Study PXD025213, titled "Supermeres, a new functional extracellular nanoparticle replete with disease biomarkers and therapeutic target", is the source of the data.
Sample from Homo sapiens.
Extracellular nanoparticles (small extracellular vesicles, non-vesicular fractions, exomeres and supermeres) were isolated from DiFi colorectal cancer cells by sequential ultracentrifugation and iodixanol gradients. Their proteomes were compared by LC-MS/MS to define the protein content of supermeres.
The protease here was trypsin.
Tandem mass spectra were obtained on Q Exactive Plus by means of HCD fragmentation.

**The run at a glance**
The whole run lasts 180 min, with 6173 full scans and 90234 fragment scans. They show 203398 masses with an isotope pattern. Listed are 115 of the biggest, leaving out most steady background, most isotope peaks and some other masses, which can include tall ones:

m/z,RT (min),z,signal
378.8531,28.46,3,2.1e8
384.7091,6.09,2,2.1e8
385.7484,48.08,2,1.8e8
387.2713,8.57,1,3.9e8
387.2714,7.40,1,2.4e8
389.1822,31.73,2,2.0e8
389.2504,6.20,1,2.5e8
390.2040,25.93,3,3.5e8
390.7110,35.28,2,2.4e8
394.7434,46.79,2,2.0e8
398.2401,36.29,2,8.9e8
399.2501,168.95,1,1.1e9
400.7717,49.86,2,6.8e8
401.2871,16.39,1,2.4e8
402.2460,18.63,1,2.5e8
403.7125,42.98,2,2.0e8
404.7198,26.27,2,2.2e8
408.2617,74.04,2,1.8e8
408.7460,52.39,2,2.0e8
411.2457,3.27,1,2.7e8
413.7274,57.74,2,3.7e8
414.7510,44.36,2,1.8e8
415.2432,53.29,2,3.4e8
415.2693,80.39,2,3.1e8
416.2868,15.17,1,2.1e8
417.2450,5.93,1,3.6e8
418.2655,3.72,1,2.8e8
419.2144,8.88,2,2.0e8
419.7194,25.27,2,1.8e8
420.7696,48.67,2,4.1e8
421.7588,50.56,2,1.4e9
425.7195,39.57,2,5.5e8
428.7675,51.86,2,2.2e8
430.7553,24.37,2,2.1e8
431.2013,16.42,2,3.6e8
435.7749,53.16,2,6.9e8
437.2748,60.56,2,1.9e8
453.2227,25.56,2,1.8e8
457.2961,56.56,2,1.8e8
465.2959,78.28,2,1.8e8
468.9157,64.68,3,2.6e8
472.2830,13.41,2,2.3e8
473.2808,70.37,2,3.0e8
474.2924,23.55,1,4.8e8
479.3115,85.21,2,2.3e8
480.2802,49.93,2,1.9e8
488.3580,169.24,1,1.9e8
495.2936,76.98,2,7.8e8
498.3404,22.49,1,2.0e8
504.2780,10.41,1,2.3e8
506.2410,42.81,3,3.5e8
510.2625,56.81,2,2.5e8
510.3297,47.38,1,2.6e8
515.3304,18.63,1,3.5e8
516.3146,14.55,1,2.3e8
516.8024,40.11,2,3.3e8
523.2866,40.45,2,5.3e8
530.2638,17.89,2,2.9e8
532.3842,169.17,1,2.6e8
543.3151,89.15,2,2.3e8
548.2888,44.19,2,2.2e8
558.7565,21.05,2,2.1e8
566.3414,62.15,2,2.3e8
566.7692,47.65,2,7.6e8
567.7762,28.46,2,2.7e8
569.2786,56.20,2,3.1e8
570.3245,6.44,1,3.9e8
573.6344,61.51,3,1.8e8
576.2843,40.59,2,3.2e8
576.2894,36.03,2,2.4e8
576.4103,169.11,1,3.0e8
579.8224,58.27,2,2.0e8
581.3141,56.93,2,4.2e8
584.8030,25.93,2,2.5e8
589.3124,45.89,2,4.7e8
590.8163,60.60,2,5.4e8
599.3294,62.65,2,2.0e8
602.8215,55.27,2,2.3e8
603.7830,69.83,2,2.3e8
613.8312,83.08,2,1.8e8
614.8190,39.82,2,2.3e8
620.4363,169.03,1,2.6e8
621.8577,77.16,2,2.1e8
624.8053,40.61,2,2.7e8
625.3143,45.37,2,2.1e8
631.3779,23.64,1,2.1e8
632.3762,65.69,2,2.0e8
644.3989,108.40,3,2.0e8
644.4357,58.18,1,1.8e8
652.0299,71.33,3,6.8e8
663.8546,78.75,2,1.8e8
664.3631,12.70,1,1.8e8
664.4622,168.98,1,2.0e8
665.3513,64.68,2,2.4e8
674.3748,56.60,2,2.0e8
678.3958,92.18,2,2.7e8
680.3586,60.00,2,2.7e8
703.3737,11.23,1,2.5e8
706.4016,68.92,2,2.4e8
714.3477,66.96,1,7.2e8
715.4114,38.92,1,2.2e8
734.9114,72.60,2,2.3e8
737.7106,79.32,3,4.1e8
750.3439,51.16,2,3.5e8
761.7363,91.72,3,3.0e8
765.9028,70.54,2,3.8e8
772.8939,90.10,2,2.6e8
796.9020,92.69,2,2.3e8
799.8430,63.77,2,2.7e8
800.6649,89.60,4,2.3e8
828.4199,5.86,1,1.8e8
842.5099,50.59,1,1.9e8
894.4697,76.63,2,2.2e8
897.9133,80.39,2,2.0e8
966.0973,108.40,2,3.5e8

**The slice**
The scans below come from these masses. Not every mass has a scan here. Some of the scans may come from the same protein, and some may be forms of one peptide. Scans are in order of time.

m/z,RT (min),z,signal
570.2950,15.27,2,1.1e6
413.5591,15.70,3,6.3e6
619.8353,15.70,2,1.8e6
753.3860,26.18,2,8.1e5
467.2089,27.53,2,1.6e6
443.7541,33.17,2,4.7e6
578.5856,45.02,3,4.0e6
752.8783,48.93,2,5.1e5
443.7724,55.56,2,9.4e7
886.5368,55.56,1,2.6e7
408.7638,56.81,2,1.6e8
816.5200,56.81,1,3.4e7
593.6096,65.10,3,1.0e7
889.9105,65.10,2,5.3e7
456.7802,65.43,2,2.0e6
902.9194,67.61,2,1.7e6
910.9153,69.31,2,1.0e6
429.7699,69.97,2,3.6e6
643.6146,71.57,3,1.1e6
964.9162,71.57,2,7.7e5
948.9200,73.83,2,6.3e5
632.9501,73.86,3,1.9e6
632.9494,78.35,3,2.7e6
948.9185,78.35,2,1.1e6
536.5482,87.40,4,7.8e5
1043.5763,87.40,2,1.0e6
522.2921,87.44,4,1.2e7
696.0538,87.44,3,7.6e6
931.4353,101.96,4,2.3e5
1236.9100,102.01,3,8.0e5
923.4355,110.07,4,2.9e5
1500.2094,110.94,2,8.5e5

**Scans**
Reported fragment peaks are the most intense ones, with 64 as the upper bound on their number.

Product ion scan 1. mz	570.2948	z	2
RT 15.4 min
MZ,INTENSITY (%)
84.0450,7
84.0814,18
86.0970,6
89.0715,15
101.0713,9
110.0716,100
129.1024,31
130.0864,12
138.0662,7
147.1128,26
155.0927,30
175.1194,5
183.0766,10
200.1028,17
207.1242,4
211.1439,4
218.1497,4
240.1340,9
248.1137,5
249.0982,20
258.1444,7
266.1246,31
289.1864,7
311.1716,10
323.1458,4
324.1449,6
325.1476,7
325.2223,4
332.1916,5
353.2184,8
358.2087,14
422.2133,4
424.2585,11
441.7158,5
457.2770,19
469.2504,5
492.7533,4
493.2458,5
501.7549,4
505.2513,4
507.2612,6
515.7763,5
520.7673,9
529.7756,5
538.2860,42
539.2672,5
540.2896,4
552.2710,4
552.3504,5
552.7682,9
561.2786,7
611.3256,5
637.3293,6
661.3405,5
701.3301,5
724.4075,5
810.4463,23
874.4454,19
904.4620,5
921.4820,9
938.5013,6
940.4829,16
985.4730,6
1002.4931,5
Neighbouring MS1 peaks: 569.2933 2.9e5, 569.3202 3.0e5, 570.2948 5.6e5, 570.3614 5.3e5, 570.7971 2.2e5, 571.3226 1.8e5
Call: AQSELAAH[+57.0215]QK (confidence 0.70) or something else (confidence 0.30)
Source protein: Proteasome subunit alpha type-1 (PSMA1, P25786), if the peptide is right
Identified fragments: 110.0716 (immonium H) | 129.1024 (y1-H2O) | 147.1128 (y1) | 84.0814 (immonium K-NH3) | 200.1028 (b2) | 940.4829 (y8) | 130.0864 (y1-NH3) | 183.0766 (b2-NH3) | 101.0713 (immonium Q) | 84.0450 (immonium E-H2O) | 258.1444 (y2-NH3) | 86.0970 (immonium L/I) | 469.2504 (y3) | 611.3256 (y5) | 724.4075 (y6) | 540.2896 (y4)

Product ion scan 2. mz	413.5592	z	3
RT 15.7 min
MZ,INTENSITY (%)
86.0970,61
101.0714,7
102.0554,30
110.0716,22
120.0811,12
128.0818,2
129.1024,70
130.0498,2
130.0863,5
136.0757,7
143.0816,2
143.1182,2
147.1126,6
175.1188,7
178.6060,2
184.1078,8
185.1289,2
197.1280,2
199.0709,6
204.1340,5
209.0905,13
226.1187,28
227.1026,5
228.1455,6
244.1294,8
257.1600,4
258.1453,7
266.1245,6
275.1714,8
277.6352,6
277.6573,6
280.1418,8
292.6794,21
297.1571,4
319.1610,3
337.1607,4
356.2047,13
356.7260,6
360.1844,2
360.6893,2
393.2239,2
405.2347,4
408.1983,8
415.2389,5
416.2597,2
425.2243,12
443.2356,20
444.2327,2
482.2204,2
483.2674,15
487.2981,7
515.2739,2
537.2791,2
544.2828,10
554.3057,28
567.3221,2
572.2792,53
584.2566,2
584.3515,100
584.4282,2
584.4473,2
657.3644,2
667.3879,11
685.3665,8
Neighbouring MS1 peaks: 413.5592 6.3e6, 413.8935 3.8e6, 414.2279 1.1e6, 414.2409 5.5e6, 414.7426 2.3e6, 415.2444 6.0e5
Call: RAQSELAAHQK (confidence 0.99)
Source protein: Proteasome subunit alpha type-1 (PSMA1, P25786)
Identified fragments: 129.1024 (y1-H2O) | 86.0970 (immonium L/I) | 572.2792 (b5) | 102.0554 (immonium E) | 554.3057 (y5) | 110.0716 (immonium H) | 443.2356 (b4) | 483.2674 (y4) | 356.2047 (b3) | 425.2243 (b4-H2O) | 667.3879 (y6) | 544.2828 (a5) | 280.1418 (AAH internal) | 685.3665 (b6) | 275.1714 (y2) | 408.1983 (AAHQ internal) | 258.1453 (y2-NH3) | 101.0714 (immonium Q) | 228.1455 (b2) | 266.1245 (HQ internal) | 277.6573 (y5++) | 147.1126 (y1) | 277.6352 (b5-H2O++) | 415.2389 (a4) | 130.0863 (y1-NH3) | 257.1600 (y2-H2O) | 337.1607 (AHQ internal) | 185.1289 (LA internal) | 178.6060 (b3++) | 657.3644 (a6) | 537.2791 (y5-NH3) | 393.2239 (LAAH internal) | 143.0816 (AA internal)

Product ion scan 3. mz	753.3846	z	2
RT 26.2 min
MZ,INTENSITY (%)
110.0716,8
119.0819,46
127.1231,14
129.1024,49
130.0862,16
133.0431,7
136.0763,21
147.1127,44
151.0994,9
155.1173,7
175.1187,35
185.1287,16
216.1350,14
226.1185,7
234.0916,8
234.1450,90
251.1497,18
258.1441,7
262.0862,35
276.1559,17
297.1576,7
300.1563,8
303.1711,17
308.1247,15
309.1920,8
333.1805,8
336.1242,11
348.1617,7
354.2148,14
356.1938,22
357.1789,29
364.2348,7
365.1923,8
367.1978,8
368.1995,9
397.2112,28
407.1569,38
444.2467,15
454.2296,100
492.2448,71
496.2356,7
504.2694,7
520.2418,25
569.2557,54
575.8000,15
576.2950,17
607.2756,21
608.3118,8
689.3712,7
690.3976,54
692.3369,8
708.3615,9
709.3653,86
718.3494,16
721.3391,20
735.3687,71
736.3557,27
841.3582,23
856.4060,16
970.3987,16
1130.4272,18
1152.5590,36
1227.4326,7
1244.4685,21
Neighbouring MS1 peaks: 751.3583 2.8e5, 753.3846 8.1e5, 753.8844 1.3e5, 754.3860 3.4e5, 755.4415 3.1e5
Call: no confident match

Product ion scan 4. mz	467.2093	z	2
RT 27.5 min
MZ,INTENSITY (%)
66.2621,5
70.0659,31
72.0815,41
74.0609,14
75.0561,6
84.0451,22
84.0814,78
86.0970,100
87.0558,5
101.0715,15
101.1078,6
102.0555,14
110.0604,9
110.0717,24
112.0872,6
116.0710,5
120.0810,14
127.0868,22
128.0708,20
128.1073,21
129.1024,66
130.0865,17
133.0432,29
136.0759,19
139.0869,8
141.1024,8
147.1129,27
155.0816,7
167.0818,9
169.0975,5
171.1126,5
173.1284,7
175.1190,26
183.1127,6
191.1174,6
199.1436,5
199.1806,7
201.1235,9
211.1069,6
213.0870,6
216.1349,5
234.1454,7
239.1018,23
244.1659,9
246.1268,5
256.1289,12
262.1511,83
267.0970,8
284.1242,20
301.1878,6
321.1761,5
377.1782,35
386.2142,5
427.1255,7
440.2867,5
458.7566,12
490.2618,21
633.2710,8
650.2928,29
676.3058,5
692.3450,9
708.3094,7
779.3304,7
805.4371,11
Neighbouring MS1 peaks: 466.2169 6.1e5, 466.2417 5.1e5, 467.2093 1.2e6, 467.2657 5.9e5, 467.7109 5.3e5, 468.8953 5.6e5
Call: [+26.0157]-QEC[+57.0215]LDSR (confidence 0.85) or something else (confidence 0.15)
Source protein: Proteasome subunit alpha type-1 (PSMA1, P25786)
Identified fragments: 86.0970 (immonium L/I) | 262.1511 (y2) | 377.1782 (y3) | 133.0432 (immonium C(cam)) | 650.2928 (y5) | 175.1190 (y1) | 84.0451 (immonium E-H2O) | 127.0868 (a1) | 490.2618 (y4) | 284.1242 (b2) | 101.0715 (immonium Q) | 102.0555 (immonium E) | 256.1289 (a2) | 267.0970 (b2-NH3) | 633.2710 (y5-NH3) | 155.0816 (b1) | 427.1255 (b3-NH3) | 779.3304 (y6) | 112.0872 (immonium R-NH3)

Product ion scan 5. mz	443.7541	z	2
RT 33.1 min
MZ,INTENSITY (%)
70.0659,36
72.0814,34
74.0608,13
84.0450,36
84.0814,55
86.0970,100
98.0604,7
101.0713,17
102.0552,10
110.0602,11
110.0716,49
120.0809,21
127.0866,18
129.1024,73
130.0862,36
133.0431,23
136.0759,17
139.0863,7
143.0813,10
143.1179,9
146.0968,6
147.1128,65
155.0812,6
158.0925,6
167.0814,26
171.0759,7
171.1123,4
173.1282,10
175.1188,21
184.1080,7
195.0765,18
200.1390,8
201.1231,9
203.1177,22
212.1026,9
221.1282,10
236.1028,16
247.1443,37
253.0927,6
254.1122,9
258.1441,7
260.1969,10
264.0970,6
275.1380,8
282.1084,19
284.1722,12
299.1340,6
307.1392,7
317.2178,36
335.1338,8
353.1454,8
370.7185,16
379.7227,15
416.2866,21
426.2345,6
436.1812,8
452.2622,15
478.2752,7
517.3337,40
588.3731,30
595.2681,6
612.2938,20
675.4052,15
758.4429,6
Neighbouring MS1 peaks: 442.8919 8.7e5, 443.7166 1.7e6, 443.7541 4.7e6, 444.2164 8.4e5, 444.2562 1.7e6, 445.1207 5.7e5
Call: [+26.0157]-QGSATVGLK (confidence 0.65) or something else (confidence 0.35)
Source protein: Proteasome subunit alpha type-1 (PSMA1, P25786), if the peptide is right
Identified fragments: 86.0970 (immonium L/I) | 129.1024 (y1-H2O) | 147.1128 (y1) | 84.0814 (immonium K-NH3) | 517.3337 (y5) | 317.2178 (y3) | 84.0450 (immonium Q-NH3) | 130.0862 (y1-NH3) | 72.0814 (immonium V) | 588.3731 (y6) | 416.2866 (y4) | 282.1084 (b3-NH3) | 127.0866 (a1) | 195.0765 (b2-NH3) | 101.0713 (immonium Q) | 675.4052 (y7) | 74.0608 (immonium T) | 260.1969 (y2) | 212.1026 (b2) | 353.1454 (b4-NH3) | 258.1441 (TVG internal) | 184.1080 (a2) | 155.0812 (b1) | 299.1340 (b3)

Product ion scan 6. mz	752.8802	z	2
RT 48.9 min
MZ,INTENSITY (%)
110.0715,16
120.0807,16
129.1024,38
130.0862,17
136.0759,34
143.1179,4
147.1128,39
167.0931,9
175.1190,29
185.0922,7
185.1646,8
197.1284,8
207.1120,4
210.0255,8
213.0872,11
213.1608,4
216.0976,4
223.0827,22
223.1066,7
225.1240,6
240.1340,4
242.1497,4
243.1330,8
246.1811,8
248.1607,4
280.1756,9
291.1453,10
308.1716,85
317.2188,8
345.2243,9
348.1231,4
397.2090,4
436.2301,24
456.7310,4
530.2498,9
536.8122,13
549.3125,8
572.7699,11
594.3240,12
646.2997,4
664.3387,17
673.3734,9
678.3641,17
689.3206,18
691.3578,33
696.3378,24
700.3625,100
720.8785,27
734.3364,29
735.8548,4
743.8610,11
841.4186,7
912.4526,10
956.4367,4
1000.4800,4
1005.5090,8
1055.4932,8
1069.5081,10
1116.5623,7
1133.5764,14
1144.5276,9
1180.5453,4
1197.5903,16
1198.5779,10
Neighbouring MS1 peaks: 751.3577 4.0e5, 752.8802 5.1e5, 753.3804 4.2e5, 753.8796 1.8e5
Call: IH[+57.0215]QIEYAM[+15.9949]EAVK (confidence 0.75) or something else (confidence 0.25)
Source protein: Proteasome subunit alpha type-1 (PSMA1, P25786), if the peptide is right
Identified fragments: 308.1716 (b2) | 147.1128 (y1) | 129.1024 (y1-H2O) | 136.0759 (immonium Y) | 720.8785 (p-CH4SO++) | 696.3378 (y11++) | 436.2301 (b3) | 664.3387 (y6) | 678.3641 (b5) | 130.0862 (y1-NH3) | 1197.5903 (y10) | 110.0715 (immonium H) | 1133.5764 (y10-CH4SO) | 743.8610 (p-H2O++) | 1069.5081 (y9) | 912.4526 (b7) | 530.2498 (b8++) | 280.1756 (a2) | 246.1811 (y2) | 317.2188 (y3) | 549.3125 (b4) | 243.1330 (IE internal) | 841.4186 (b6) | 225.1240 (IE-H2O internal) | 956.4367 (y8) | 456.7310 (b7++) | 1180.5453 (y10-NH3) | 348.1231 (AM[+15.9949]E internal) | 242.1497 (QI internal)

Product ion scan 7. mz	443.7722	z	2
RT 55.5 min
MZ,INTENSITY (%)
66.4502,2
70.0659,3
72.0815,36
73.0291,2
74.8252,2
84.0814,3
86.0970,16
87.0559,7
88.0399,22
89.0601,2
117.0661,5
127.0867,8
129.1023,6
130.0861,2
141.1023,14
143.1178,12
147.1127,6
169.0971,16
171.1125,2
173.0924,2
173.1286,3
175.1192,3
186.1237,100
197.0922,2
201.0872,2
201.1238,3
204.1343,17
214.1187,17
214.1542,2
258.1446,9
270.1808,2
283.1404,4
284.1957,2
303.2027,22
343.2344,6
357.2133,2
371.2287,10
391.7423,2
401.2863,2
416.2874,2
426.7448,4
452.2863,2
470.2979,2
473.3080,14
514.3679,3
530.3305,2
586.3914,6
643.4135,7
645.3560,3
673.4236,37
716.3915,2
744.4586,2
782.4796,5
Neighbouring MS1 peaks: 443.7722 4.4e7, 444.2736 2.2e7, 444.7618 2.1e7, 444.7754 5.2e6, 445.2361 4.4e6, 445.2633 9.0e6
Call: NVSIGIVGK (confidence 0.99)
Source protein: Proteasome subunit alpha type-1 (PSMA1, P25786)
Identified fragments: 186.1237 (a2) | 673.4236 (y7) | 72.0815 (immonium V) | 303.2027 (y3) | 214.1187 (b2) | 204.1343 (y2) | 86.0970 (immonium L/I) | 473.3080 (y5) | 143.1178 (IG-CO internal) | 371.2287 (SIGI internal) | 258.1446 (SIG internal) | 87.0559 (a1) | 586.3914 (y6) | 129.1023 (y1-H2O) | 147.1127 (y1) | 283.1404 (b3-H2O) | 84.0814 (immonium K-NH3) | 173.1286 (SI-CO internal) | 201.1238 (SI internal) | 357.2133 (VSIG internal) | 416.2874 (y4) | 197.0922 (b2-NH3) | 130.0861 (y1-NH3) | 270.1808 (GIV internal) | 171.1125 (IG internal) | 284.1957 (IGI internal)

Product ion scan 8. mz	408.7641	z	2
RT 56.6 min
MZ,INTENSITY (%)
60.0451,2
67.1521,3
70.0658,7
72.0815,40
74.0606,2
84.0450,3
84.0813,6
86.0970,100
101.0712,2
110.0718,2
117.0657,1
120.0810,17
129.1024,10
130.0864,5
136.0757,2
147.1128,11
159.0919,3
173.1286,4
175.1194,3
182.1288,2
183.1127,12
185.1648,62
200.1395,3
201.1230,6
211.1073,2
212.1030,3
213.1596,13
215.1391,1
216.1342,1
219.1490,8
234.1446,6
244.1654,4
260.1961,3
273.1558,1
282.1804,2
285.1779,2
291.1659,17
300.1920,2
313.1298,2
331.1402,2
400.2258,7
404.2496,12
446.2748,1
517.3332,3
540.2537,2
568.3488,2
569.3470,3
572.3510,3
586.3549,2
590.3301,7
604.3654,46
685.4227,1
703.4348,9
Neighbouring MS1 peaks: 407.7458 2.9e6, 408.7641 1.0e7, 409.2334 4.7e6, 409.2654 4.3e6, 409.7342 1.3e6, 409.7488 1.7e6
Call: LVSLIGSK (confidence 0.99)
Source protein: Proteasome subunit alpha type-1 (PSMA1, P25786)
Identified fragments: 86.0970 (immonium L/I) | 185.1648 (a2) | 604.3654 (y6) | 72.0815 (immonium V) | 291.1659 (y3) | 213.1596 (b2) | 183.1127 (SL-H2O internal) | 404.2496 (y4) | 147.1128 (y1) | 129.1024 (y1-H2O) | 703.4348 (y7) | 201.1230 (SL internal) | 234.1446 (y2) | 84.0813 (immonium K-NH3) | 130.0864 (y1-NH3) | 173.1286 (SL-CO internal) | 517.3332 (y5) | 282.1804 (b3-H2O) | 586.3549 (y6-H2O) | 60.0451 (immonium S) | 300.1920 (b3) | 273.1558 (y3-H2O) | 685.4227 (y7-H2O) | 216.1342 (y2-H2O)

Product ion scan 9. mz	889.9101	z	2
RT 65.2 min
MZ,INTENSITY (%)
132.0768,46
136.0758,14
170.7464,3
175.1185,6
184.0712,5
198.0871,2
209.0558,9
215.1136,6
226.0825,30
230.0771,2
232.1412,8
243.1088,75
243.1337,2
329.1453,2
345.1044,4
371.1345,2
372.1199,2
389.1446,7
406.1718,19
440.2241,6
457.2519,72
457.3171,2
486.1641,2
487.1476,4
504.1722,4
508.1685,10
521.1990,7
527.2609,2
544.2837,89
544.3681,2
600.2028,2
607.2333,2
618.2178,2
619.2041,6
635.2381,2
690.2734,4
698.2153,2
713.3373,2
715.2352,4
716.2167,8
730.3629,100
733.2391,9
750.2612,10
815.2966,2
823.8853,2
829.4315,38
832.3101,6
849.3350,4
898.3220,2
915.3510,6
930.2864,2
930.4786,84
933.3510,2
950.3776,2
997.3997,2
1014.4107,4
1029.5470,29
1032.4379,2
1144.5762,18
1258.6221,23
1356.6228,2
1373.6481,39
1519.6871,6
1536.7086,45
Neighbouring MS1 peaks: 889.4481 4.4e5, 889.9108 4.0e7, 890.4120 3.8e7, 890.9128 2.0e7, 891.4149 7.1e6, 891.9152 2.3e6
Call: NQYDNDVTVWSPQGR (confidence 0.99)
Source protein: Proteasome subunit alpha type-1 (PSMA1, P25786)
Identified fragments: 730.3629 (y6) | 544.2837 (y5) | 930.4786 (y8) | 243.1088 (b2) | 457.2519 (y4) | 1536.7086 (y13) | 1373.6481 (y12) | 829.4315 (y7) | 226.0825 (b2-NH3) | 1029.5470 (y9) | 1258.6221 (y11) | 406.1718 (b3) | 1144.5762 (y10) | 136.0758 (immonium Y) | 508.1685 (YDND internal) | 733.2391 (b6-NH3) | 232.1412 (y2) | 521.1990 (b4) | 389.1446 (b3-NH3) | 440.2241 (y4-NH3) | 832.3101 (b7-NH3) | 175.1185 (y1) | 1519.6871 (y13-NH3) | 215.1136 (a2) | 849.3350 (b7) | 504.1722 (b4-NH3) | 345.1044 (DND internal) | 527.2609 (y5-NH3) | 713.3373 (y6-NH3) | 635.2381 (b5) | 950.3776 (b8) | 329.1453 (NDV internal) | 933.3510 (b8-NH3) | 1356.6228 (y12-NH3) | 823.8853 (y14-H2O++) | 230.0771 (DN internal) | 618.2178 (b5-NH3)

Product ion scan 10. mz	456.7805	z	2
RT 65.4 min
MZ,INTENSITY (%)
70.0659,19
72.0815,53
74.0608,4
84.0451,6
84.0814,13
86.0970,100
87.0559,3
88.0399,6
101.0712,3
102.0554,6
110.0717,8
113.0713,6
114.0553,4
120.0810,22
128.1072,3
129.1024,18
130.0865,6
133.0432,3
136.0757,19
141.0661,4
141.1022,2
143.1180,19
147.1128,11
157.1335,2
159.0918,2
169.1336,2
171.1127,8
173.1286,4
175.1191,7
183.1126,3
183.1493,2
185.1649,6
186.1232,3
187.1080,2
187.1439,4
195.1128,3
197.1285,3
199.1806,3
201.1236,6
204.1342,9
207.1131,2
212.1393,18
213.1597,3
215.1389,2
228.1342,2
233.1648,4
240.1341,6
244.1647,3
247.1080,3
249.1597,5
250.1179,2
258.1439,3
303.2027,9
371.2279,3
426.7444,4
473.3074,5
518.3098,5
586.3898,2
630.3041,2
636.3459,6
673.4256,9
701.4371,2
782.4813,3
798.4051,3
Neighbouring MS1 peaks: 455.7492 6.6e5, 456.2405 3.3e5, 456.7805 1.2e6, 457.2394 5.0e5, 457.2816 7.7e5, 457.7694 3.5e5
Against scan 7, the neutral mass is about 26.02 Da heavier. The peaks in common include scan 7's y1, y2, y3, y5, y6 and y7. Shifted by that mass: that scan's b2 to 240.1341.
Call: [+26.0157]-NVSIGIVGK (confidence 0.75) or something else (confidence 0.25)
Source protein: Proteasome subunit alpha type-1 (PSMA1, P25786), if the peptide is right
Identified fragments: 86.0970 (immonium L/I) | 72.0815 (immonium V) | 143.1180 (IG-CO internal) | 212.1393 (a2) | 129.1024 (y1-H2O) | 84.0814 (immonium K-NH3) | 147.1128 (y1) | 673.4256 (y7) | 303.2027 (y3) | 204.1342 (y2) | 171.1127 (IG internal) | 185.1649 (IV-CO internal) | 201.1236 (SI internal) | 130.0865 (y1-NH3) | 113.0713 (a1) | 240.1341 (b2) | 473.3074 (y5) | 173.1286 (SI-CO internal) | 141.0661 (b1) | 87.0559 (immonium N) | 258.1439 (SIG internal) | 371.2279 (SIGI internal) | 213.1597 (IV internal) | 186.1232 (y2-H2O) | 183.1126 (SI-H2O internal) | 187.1080 (y2-NH3) | 586.3898 (y6)

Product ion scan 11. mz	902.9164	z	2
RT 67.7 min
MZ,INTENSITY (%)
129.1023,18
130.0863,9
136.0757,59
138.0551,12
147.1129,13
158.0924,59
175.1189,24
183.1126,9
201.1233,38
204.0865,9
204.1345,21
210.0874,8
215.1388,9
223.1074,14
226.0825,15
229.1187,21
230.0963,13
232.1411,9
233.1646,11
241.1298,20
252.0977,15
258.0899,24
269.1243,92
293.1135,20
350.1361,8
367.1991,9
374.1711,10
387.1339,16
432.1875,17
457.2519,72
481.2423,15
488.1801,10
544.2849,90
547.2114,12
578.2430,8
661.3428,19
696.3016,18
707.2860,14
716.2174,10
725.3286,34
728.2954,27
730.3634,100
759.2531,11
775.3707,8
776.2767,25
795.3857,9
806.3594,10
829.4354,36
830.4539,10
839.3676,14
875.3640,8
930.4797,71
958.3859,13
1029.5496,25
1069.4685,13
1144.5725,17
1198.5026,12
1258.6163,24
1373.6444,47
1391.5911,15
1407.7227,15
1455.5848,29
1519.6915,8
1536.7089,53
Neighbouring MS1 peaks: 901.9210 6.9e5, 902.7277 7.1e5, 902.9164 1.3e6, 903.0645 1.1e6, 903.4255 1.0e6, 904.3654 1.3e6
Compared with scan 9, the neutral mass is about 26.01 Da heavier. Recurring here: scan 9's y6, y7, y8, y9, y10, y11, y12 and y13. Moved by the same mass: that scan's b2 to 269.1243, b3 to 432.1875, b4 to 547.2114.
Call: [+26.0157]-NQYDNDVTVWSPQGR (confidence 0.80) or something else (confidence 0.20)
Source protein: Proteasome subunit alpha type-1 (PSMA1, P25786), if the peptide is right
Identified fragments: 730.3634 (y6) | 269.1243 (b2) | 544.2849 (y5) | 457.2519 (y4) | 930.4797 (y8) | 158.0924 (y1-NH3) | 136.0757 (immonium Y) | 1536.7089 (y13) | 1373.6444 (y12) | 201.1233 (VT internal) | 829.4354 (y7) | 1029.5496 (y9) | 175.1189 (y1) | 1258.6163 (y11) | 241.1298 (a2) | 432.1875 (b3) | 1144.5725 (y10) | 252.0977 (b2-NH3) | 958.3859 (b8-H2O) | 547.2114 (b4) | 759.2531 (b6-NH3) | 183.1126 (VT-H2O internal) | 232.1411 (y2) | 1519.6915 (y13-NH3)

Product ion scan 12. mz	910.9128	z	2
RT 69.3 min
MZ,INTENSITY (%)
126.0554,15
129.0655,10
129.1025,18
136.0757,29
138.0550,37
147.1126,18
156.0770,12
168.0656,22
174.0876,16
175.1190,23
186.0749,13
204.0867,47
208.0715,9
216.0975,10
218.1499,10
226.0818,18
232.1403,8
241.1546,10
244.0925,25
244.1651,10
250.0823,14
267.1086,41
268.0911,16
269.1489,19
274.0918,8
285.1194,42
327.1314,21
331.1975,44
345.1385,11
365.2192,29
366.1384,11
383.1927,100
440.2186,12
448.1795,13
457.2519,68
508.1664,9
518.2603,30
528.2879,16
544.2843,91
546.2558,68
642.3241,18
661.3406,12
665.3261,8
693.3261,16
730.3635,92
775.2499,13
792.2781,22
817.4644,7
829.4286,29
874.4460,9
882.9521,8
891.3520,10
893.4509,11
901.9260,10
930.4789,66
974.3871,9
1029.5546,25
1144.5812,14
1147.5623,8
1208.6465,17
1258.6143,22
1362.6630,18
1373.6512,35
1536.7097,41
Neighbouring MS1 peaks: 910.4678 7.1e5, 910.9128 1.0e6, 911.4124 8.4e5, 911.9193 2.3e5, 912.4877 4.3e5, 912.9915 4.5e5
Against scan 9, this peptide measures about 42.01 Da heavier. Shared peaks include scan 9's y6, y7, y8, y9, y10, y11, y12 and y13. Shifted by that mass: that scan's b2 to 285.1194, b3 to 448.1795, b7 to 891.3520.
Call: [+42.0106]-NQYDNDVTVWSPQGR (confidence 0.60) or something else (confidence 0.40)
Source protein: Proteasome subunit alpha type-1 (PSMA1, P25786), if the peptide is right
Identified fragments: 730.3635 (y6) | 544.2843 (y5) | 457.2519 (y4) | 930.4789 (y8) | 285.1194 (b2) | 1536.7097 (y13) | 267.1086 (b2-H2O) | 1373.6512 (y12) | 136.0757 (immonium Y) | 829.4286 (y7) | 1029.5546 (y9) | 175.1190 (y1) | 1258.6143 (y11) | 792.2781 (b6) | 268.0911 (b2-NH3) | 1144.5812 (y10) | 448.1795 (b3) | 775.2499 (b6-NH3) | 129.0655 (a1) | 891.3520 (b7) | 974.3871 (b8-H2O) | 508.1664 (YDND internal) | 232.1403 (y2)

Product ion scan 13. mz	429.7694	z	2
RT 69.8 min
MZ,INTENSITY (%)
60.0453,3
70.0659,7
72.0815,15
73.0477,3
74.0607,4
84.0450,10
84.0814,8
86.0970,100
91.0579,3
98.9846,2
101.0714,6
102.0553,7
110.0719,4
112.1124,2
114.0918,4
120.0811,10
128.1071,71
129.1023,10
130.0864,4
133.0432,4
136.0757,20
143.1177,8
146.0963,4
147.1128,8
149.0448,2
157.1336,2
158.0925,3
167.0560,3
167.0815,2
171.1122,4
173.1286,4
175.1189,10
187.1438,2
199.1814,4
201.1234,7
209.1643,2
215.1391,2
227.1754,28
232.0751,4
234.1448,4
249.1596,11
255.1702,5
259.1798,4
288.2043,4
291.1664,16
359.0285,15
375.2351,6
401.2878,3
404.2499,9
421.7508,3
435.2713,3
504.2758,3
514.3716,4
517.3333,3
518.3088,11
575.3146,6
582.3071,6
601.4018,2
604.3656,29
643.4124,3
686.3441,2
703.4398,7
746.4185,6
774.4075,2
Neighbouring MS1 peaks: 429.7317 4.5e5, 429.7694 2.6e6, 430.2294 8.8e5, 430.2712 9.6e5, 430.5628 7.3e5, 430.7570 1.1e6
Relative to scan 8, this peptide measures about 42.01 Da heavier. The peaks in common include scan 8's y1, y2, y3, y4, y5, y6 and y7. Moved by the same mass: that scan's b2 to 255.1702.
Call: [+42.0106]-LVSLIGSK (confidence 0.90)
Source protein: Proteasome subunit alpha type-1 (PSMA1, P25786)
Identified fragments: 86.0970 (immonium L/I) | 128.1071 (a1) | 604.3656 (y6) | 227.1754 (a2) | 291.1664 (y3) | 72.0815 (immonium V) | 129.1023 (y1-H2O) | 404.2499 (y4) | 147.1128 (y1) | 143.1177 (IG-CO internal) | 84.0814 (immonium K-NH3) | 703.4398 (y7) | 201.1234 (SL internal) | 255.1702 (b2) | 234.1448 (y2) | 173.1286 (SL-CO internal) | 130.0864 (y1-NH3) | 171.1122 (IG internal) | 517.3333 (y5) | 60.0453 (immonium S)

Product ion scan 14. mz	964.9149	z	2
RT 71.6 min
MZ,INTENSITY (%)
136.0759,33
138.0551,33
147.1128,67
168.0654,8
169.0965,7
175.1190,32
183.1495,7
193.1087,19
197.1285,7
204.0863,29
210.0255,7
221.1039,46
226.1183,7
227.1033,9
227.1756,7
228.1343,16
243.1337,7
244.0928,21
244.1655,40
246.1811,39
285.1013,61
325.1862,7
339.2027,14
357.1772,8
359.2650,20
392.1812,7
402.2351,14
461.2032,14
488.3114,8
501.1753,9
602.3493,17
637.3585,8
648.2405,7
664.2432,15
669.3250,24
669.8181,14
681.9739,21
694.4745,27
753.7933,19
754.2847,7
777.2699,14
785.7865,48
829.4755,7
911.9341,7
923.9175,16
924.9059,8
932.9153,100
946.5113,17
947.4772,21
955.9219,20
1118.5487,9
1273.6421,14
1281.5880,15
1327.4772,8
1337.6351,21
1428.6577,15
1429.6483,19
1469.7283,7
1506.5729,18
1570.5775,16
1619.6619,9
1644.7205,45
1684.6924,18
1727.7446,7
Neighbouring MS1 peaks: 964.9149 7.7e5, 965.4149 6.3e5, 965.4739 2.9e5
Call: HM[+15.9949]SEFM[+31.9898]EC[+57.0215]NLNELVK (confidence 0.90)
Source protein: Proteasome subunit alpha type-1 (PSMA1, P25786)
Identified fragments: 932.9153 (p-CH4SO++) | 147.1128 (y1) | 285.1013 (b2) | 785.7865 (b12++) | 221.1039 (b2-CH4SO) | 1644.7205 (y13) | 246.1811 (y2) | 359.2650 (y3) | 602.3493 (y5) | 1570.5775 (b12) | 664.2432 (b10++) | 1428.6577 (y11) | 1281.5880 (y10) | 777.2699 (b12-NH3++) | 1118.5487 (y9) | 501.1753 (b4) | 357.1772 (LNE internal) | 1327.4772 (b10) | 488.3114 (y4) | 829.4755 (y7) | 648.2405 (b5)

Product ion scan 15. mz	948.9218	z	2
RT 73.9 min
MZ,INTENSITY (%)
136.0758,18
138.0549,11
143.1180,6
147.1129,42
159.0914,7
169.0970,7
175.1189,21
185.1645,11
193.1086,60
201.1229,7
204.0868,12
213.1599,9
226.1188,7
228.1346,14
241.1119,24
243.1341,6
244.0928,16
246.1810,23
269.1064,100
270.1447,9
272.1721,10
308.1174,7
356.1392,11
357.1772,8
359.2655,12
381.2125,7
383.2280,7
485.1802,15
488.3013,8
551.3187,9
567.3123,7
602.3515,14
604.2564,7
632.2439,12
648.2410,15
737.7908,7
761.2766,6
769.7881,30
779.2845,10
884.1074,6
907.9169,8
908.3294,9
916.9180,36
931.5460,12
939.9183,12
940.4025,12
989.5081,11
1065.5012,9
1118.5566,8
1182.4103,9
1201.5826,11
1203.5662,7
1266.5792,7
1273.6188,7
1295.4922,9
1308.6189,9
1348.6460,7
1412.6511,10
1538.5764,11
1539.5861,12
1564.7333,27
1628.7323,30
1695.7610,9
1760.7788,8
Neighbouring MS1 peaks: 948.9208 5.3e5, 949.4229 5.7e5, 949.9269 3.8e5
Against scan 14, the neutral mass is about 31.99 Da lighter. Shared peaks include that scan's y1, y2, y3, y5 and y9. Moved by the same mass, divided by the ion's charge: that scan's b10 to 1295.4922, b10++ to 648.2410, b12 to 1538.5764, b12++ to 769.7881.
Call: HMSEFM[+15.9949]EC[+57.0215]NLNELVK (confidence 0.99)
Source protein: Proteasome subunit alpha type-1 (PSMA1, P25786)
Identified fragments: 269.1064 (b2) | 147.1129 (y1) | 916.9180 (p-CH4SO++) | 769.7881 (b12++) | 1628.7323 (y13) | 1564.7333 (y13-CH4SO) | 241.1119 (a2) | 246.1810 (y2) | 244.0928 (NE internal) | 485.1802 (b4) | 648.2410 (b10++) | 602.3515 (y5) | 228.1346 (NL internal) | 940.4025 (p-NH3++) | 1539.5861 (b12 13C) | 939.9183 (p-H2O++) | 632.2439 (b5) | 359.2655 (y3) | 1201.5826 (y10-CH4SO) | 989.5081 (y8) | 356.1392 (b3) | 1538.5764 (b12) | 185.1645 (LV-CO internal) | 1412.6511 (y11) | 779.2845 (b6) | 1295.4922 (b10) | 1182.4103 (b9) | 213.1599 (LV internal) | 1695.7610 (y14-CH4SO) | 908.3294 (b7) | 357.1772 (LNE internal) | 1118.5566 (y9) | 604.2564 (a5) | 243.1341 (EL internal) | 761.2766 (b6-H2O)

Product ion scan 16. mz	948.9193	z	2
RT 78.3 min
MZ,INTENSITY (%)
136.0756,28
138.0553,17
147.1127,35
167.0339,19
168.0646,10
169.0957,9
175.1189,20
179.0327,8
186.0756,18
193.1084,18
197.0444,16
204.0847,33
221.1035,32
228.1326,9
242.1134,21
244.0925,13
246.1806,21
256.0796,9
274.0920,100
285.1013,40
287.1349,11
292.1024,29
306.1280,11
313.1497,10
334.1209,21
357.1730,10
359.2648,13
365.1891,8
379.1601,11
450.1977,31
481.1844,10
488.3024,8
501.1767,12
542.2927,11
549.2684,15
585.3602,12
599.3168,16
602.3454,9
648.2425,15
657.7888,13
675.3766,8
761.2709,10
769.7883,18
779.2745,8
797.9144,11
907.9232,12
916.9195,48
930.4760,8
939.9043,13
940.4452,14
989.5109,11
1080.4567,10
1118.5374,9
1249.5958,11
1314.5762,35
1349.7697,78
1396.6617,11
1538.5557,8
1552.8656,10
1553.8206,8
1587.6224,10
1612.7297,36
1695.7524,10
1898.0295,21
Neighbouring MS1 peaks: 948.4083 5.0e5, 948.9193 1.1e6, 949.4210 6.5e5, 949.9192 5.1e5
Same precursor as scan 15, but 4 min later. A modification may sit on another residue here, which would move the fragments between the two sites. Recurring here: that scan's b12, b12++, y1, y2, y3, y5, y8 and y9.
Call: HM[+15.9949]SEFMEC[+57.0215]NLNELVK (confidence 0.99)
Source protein: Proteasome subunit alpha type-1 (PSMA1, P25786)
Identified fragments: 916.9195 (p-CH4SO++) | 285.1013 (b2) | 1612.7297 (y13) | 147.1127 (y1) | 221.1035 (b2-CH4SO) | 246.1806 (y2) | 769.7883 (b12++) | 648.2425 (b5) | 359.2648 (y3) | 939.9043 (p-H2O++) | 501.1767 (b4) | 989.5109 (y8) | 1249.5958 (y10) | 1396.6617 (y11) | 357.1730 (LNE internal) | 761.2709 (b6-H2O) | 1118.5374 (y9) | 602.3454 (y5) | 779.2745 (b6) | 488.3024 (y4) | 1538.5557 (b12)

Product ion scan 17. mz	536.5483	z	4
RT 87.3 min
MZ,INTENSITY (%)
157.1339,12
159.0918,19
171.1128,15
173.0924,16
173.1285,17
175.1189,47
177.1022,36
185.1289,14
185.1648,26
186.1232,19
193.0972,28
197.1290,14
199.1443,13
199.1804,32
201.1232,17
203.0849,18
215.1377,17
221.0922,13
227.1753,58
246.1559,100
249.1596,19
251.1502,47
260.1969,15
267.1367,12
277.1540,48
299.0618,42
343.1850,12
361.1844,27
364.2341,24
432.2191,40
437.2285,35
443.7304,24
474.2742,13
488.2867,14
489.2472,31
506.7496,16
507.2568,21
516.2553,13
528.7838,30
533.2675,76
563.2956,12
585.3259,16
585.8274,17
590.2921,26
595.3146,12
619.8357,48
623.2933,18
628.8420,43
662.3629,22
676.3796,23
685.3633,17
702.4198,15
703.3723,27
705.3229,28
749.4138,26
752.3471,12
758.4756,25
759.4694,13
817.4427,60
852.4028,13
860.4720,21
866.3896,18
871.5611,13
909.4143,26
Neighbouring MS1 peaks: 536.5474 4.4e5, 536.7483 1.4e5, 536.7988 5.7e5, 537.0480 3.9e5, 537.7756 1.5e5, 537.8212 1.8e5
Call: ILHVDNH[+57.0215]IGISIAGLTADAR (confidence 0.60) or something else (confidence 0.40)
Source protein: Proteasome subunit alpha type-1 (PSMA1, P25786), if the peptide is right
Identified fragments: 246.1559 (y2) | 533.2675 (y5) | 227.1753 (b2) | 619.8357 (b11-H2O++) | 251.1502 (LH internal) | 175.1189 (y1) | 628.8420 (b11++) | 432.2191 (y4) | 199.1804 (a2) | 528.7838 (b9++) | 703.3723 (y7) | 361.1844 (y3) | 749.4138 (b14++) | 443.7304 (b7++) | 364.2341 (b3) | 676.3796 (b12-H2O++) | 585.8274 (b10++ 13C) | 685.3633 (y7-H2O) | 215.1377 (LT internal) | 173.1285 (IS-CO internal) | 201.1232 (IS internal) | 173.0924 (TA internal) | 585.3259 (b10++) | 171.1128 (IG internal) | 197.1290 (LT-H2O internal) | 185.1289 (IA internal) | 267.1367 (y5++) | 157.1339 (IA-CO internal) | 343.1850 (y7-H2O++)

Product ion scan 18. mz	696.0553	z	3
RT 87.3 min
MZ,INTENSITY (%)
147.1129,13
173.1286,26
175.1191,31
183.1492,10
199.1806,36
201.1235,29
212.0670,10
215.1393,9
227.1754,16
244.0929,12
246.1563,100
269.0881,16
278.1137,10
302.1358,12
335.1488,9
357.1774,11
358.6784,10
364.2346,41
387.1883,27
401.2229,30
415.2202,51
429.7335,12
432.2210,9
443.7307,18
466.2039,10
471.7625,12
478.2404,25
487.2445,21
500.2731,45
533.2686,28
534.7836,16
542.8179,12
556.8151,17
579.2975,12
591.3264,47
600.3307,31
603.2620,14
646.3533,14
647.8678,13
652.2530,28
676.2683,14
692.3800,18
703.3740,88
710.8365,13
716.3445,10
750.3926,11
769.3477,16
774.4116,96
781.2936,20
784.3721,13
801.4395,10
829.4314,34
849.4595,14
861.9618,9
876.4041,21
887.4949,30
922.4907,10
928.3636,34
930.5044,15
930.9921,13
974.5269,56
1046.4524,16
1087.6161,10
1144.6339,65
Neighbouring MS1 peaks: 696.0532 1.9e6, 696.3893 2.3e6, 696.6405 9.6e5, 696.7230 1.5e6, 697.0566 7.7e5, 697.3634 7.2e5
Call: ILHVDNHIGISIAGLTADAR (confidence 0.99)
Source protein: Proteasome subunit alpha type-1 (PSMA1, P25786)
Identified fragments: 246.1563 (y2) | 774.4116 (y8) | 703.3740 (y7) | 1144.6339 (y12) | 974.5269 (y10) | 415.2202 (b7++) | 591.3264 (b11-H2O++) | 500.2731 (b9++) | 364.2346 (b3) | 199.1806 (a2) | 829.4314 (b7) | 600.3307 (b11++) | 175.1191 (y1) | 887.4949 (y9) | 201.1235 (IS internal) | 533.2686 (y5) | 173.1286 (IS-CO internal) | 692.3800 (b6) | 556.8151 (b10++) | 227.1754 (b2) | 646.3533 (y6) | 647.8678 (b12-H2O++) | 471.7625 (b8++) | 1087.6161 (y11) | 466.2039 (HVDN internal) | 801.4395 (a7) | 432.2210 (y4) | 215.1393 (LT internal) | 861.9618 (y17++)

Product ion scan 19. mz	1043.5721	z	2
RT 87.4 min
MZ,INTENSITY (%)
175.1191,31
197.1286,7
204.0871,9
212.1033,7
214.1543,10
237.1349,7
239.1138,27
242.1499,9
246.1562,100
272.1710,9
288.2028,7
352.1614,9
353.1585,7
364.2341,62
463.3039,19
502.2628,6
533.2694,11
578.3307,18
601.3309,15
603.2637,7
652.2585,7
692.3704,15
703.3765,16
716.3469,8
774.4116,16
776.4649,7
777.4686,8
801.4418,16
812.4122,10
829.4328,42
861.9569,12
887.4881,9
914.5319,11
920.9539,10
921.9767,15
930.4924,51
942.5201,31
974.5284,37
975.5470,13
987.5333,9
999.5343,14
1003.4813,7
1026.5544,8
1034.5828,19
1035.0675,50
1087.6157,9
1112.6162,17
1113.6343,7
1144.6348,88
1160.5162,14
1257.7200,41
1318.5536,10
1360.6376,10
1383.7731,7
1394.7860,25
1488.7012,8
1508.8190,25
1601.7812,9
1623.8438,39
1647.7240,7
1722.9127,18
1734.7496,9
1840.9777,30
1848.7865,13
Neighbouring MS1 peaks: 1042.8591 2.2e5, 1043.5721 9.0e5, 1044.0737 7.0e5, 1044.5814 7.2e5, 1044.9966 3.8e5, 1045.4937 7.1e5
Same neutral mass as scan 18, at another charge and at about the same time. The peaks in common include that scan's y5, y7, y8, y9, y10, y11, y12 and y17++.
Call: ILHVDNHIGISIAGLTADAR (confidence 0.99)
Source protein: Proteasome subunit alpha type-1 (PSMA1, P25786)
Identified fragments: 246.1562 (y2) | 1144.6348 (y12) | 364.2341 (b3) | 930.4924 (y18++) | 1035.0675 (p-NH3++) | 829.4328 (b7) | 1257.7200 (y13) | 1623.8438 (y16) | 974.5284 (y10) | 175.1191 (y1) | 942.5201 (b8) | 1840.9777 (b18) | 1394.7860 (y14) | 1508.8190 (y15) | 1034.5828 (p-H2O++) | 463.3039 (b4) | 1722.9127 (y17) | 578.3307 (b5) | 1112.6162 (b10) | 801.4418 (a7) | 703.3765 (y7) | 774.4116 (y8) | 921.9767 (y18-NH3++) | 692.3704 (b6) | 999.5343 (b9) | 861.9569 (y17++) | 533.2694 (y5) | 887.4881 (y9) | 242.1499 (IAG internal) | 352.1614 (HVD internal) | 1087.6157 (y11) | 237.1349 (HV internal) | 1383.7731 (b13)
Probably co-isolated: YPLLLQSIGQNTEEPTER, 2+, precursor 1044.54. Ions: 502.2628 (y4) | 1113.6343 (b10) | 1160.5162 (y10) | 1360.6376 (y12) | 1488.7012 (y13) | 1601.7812 (y14)

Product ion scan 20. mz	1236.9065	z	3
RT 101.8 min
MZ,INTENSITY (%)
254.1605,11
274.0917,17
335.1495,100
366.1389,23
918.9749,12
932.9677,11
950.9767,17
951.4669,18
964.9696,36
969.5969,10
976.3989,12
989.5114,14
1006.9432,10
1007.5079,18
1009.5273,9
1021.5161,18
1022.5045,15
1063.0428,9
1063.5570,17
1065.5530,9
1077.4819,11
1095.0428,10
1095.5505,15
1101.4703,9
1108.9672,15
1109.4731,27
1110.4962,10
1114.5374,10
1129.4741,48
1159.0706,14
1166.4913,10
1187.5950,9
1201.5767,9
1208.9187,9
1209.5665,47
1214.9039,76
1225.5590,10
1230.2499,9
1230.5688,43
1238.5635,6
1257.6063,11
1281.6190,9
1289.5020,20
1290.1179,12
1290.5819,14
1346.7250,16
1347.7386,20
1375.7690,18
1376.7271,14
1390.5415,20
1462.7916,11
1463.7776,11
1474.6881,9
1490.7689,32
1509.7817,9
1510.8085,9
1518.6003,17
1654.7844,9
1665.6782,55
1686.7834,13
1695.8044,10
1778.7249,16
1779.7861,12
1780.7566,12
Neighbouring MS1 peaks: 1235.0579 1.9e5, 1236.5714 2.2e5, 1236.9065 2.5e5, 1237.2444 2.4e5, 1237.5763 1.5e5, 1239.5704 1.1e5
Call: RPYGVGLLIAGYDDM[+15.9949]GPHIFQTC[+57.0215]PSANYFDC[+57.0215]R as its M+2 isotope (confidence 0.90)
Source protein: Proteasome subunit alpha type-1 (PSMA1, P25786)
Identified fragments: 335.1495 (y2) | 1214.9039 (p-CH4SO+++) | 1665.6782 (y13) | 1129.4741 (y9) | 1230.5688 (p-NH3+++) | 964.9696 (b18++) | 1490.7689 (b14) | 1109.4731 (y18++ 13C) | 1289.5020 (y10) | 1390.5415 (y11) | 1021.5161 (b19++) | 1518.6003 (y12) | 1095.5505 (b20++ 13C) | 1108.9672 (y18++) | 1159.0706 (b21++) | 1686.7834 (b30++) | 254.1605 (b2) | 1006.9432 (y16++) | 969.5969 (b9) | 1166.4913 (y19++) | 1095.0428 (b20++) | 1230.2499 (p-H2O+++)

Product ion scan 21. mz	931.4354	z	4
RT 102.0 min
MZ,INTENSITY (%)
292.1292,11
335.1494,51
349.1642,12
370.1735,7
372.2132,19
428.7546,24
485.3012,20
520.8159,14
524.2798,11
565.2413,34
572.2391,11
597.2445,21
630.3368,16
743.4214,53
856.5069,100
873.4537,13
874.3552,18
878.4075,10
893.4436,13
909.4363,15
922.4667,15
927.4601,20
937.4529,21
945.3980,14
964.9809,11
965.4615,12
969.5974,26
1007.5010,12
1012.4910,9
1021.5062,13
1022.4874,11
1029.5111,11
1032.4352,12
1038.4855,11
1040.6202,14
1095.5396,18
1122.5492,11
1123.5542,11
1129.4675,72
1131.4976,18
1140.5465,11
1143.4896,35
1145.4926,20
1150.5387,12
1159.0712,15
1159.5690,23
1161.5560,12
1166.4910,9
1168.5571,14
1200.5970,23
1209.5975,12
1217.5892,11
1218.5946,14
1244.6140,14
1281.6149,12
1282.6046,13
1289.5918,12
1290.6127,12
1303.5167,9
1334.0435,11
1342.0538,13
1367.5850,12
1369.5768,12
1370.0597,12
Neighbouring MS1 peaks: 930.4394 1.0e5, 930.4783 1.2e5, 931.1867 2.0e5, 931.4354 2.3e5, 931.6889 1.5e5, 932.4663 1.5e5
Call: RPYGVGLLIAGYDDM[+31.9898]GPHIFQTC[+57.0215]PSANYFDC[+57.0215]R (confidence 0.35) or something else (confidence 0.65)
Source protein: Proteasome subunit alpha type-1 (PSMA1, P25786), if the peptide is right
Identified fragments: 856.5069 (b8) | 1129.4675 (y9) | 743.4214 (b7) | 335.1494 (y2) | 565.2413 (y9++) | 969.5974 (b9) | 428.7546 (b8++) | 597.2445 (y4) | 485.3012 (b9++) | 372.2132 (b7++) | 874.3552 (y6) | 630.3368 (b6) | 1040.6202 (b10) | 520.8159 (b10++) | 945.3980 (y7) | 1342.0538 (y22++) | 1032.4352 (y8) | 1029.5111 (b19++) | 1217.5892 (b22++) | 292.1292 (AGY internal) | 370.1735 (PSAN internal)

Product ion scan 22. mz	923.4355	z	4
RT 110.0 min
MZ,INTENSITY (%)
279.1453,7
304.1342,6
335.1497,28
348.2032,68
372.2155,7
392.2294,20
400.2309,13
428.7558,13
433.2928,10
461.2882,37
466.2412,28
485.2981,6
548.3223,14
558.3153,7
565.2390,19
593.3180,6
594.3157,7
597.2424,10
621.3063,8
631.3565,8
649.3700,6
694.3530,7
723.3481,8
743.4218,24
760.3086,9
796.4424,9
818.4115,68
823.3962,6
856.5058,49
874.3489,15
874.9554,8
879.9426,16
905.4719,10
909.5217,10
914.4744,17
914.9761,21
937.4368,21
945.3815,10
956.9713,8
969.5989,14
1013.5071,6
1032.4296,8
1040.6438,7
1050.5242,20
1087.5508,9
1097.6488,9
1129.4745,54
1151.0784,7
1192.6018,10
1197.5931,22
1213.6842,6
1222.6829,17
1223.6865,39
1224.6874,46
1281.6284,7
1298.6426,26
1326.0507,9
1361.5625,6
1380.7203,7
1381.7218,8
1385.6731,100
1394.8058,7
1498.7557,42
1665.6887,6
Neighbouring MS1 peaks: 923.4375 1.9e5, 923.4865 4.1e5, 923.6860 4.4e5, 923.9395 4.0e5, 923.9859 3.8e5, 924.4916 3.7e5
Call: RPYGVGLLIAGYDDMGPHIFQTC[+57.0215]PSANYFDC[+57.0215]R (confidence 0.90)
Source protein: Proteasome subunit alpha type-1 (PSMA1, P25786)
Identified fragments: 348.2032 (PHI internal) | 1129.4745 (y9) | 856.5058 (b8) | 335.1497 (y2) | 743.4218 (b7) | 565.2390 (y9++) | 879.9426 (b17-NH3++) | 874.3489 (y6) | 969.5989 (b9) | 428.7558 (b8++) | 597.2424 (y4) | 1192.6018 (b22-H2O++) | 945.3815 (y7) | 760.3086 (y5) | 1326.0507 (y22++) | 1097.6488 (b11) | 1032.4296 (y8) | 956.9713 (b18++) | 1151.0784 (b21++) | 1040.6438 (b10) | 1281.6284 (b23++) | 372.2155 (b7++) | 1361.5625 (y23++) | 485.2981 (b9++) | 1013.5071 (b19++) | 1665.6887 (y13)
Probably co-isolated: GM[+15.9949]VFGIPDGVLELVPQR, 2+, precursor 922.00. Ions: 304.1342 (b3) | 400.2309 (y3) | 621.3063 (b6) | 1222.6829 (y11)

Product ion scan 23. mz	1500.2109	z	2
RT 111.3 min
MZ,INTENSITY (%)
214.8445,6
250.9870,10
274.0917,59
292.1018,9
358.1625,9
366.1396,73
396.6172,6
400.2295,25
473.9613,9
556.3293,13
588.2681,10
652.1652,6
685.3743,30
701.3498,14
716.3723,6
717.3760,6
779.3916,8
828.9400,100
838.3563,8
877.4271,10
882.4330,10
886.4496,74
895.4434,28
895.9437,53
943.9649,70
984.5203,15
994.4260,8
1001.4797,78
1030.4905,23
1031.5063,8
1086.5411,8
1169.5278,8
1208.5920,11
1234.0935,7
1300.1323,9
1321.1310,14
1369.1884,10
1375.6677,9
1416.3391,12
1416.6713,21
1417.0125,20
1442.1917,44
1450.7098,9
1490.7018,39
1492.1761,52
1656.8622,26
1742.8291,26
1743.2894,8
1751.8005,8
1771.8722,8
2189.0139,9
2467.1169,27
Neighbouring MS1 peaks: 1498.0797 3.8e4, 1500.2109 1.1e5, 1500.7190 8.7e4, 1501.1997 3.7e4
Call: DLEFTIYDDDDVSPFLEGLEERPQR as its M+1 isotope (confidence 0.99)
Source protein: Proteasome subunit alpha type-1 (PSMA1, P25786)
Identified fragments: 828.9400 (y14++) | 1001.4797 (y17++) | 886.4496 (y15++) | 943.9649 (y16++) | 1442.1917 (y24++) | 1490.7018 (p-H2O++) | 685.3743 (y5) | 1656.8622 (y14) | 400.2295 (y3) | 984.5203 (y8) | 1321.1310 (y22++) | 701.3498 (b6-H2O) | 556.3293 (y4) | 588.2681 (b5-H2O) | 882.4330 (b7) | 358.1625 (b3) | 779.3916 (y13++) | 1771.8722 (y15)

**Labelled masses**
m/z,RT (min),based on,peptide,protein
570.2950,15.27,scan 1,AQSELAAH[+57.0215]QK (uncertain),"PSMA1, if the peptide is right"
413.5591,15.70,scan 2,RAQSELAAHQK,PSMA1
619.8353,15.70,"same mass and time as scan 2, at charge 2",RAQSELAAHQK,PSMA1
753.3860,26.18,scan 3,unknown,-
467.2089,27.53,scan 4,[+26.0157]-QEC[+57.0215]LDSR,PSMA1
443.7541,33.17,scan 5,[+26.0157]-QGSATVGLK (uncertain),"PSMA1, if the peptide is right"
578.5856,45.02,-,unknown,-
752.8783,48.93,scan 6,IH[+57.0215]QIEYAM[+15.9949]EAVK (uncertain),"PSMA1, if the peptide is right"
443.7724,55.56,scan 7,NVSIGIVGK,PSMA1
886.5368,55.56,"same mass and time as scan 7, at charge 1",NVSIGIVGK,PSMA1
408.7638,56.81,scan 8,LVSLIGSK,PSMA1
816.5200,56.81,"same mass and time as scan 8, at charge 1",LVSLIGSK,PSMA1
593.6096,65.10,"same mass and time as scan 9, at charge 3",NQYDNDVTVWSPQGR,PSMA1
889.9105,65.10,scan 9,NQYDNDVTVWSPQGR,PSMA1
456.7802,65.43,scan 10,[+26.0157]-NVSIGIVGK (uncertain),"PSMA1, if the peptide is right"
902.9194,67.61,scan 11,[+26.0157]-NQYDNDVTVWSPQGR (uncertain),"PSMA1, if the peptide is right"
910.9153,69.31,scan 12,[+42.0106]-NQYDNDVTVWSPQGR (uncertain),"PSMA1, if the peptide is right"
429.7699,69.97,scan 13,[+42.0106]-LVSLIGSK,PSMA1
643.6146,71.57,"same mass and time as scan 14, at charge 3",HM[+15.9949]SEFM[+31.9898]EC[+57.0215]NLNELVK,PSMA1
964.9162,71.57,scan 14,HM[+15.9949]SEFM[+31.9898]EC[+57.0215]NLNELVK,PSMA1
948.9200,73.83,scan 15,HMSEFM[+15.9949]EC[+57.0215]NLNELVK,PSMA1
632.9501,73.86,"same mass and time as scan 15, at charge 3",HMSEFM[+15.9949]EC[+57.0215]NLNELVK,PSMA1
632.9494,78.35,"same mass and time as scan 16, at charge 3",HM[+15.9949]SEFMEC[+57.0215]NLNELVK,PSMA1
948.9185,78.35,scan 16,HM[+15.9949]SEFMEC[+57.0215]NLNELVK,PSMA1
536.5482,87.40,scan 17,ILHVDNH[+57.0215]IGISIAGLTADAR (uncertain),"PSMA1, if the peptide is right"
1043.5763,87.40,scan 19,ILHVDNHIGISIAGLTADAR,PSMA1
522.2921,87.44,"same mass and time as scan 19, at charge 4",ILHVDNHIGISIAGLTADAR,PSMA1
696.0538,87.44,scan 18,ILHVDNHIGISIAGLTADAR,PSMA1
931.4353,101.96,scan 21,RPYGVGLLIAGYDDM[+31.9898]GPHIFQTC[+57.0215]PSANYFDC[+57.0215]R (only a guess),"PSMA1, if the peptide is right"
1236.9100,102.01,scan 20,RPYGVGLLIAGYDDM[+15.9949]GPHIFQTC[+57.0215]PSANYFDC[+57.0215]R as its M+2 isotope,PSMA1
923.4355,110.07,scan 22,RPYGVGLLIAGYDDMGPHIFQTC[+57.0215]PSANYFDC[+57.0215]R,PSMA1
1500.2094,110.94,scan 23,DLEFTIYDDDDVSPFLEGLEERPQR as its M+1 isotope,PSMA1

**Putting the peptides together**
- Scans 2, 4, 7, 8, 9, 13, 14, 15, 16, 18, 19, 20, 22 and 23: 9 peptides of Proteasome subunit alpha type-1 (PSMA1, P25786). These scans cover residues 4-18, 51-61, 63-82, 90-96, 108-115, 126-157, 175-189 and 209-242 of its 263 residues. Scans 1, 5, 6, 10, 11, 12, 17 and 21 may belong here too.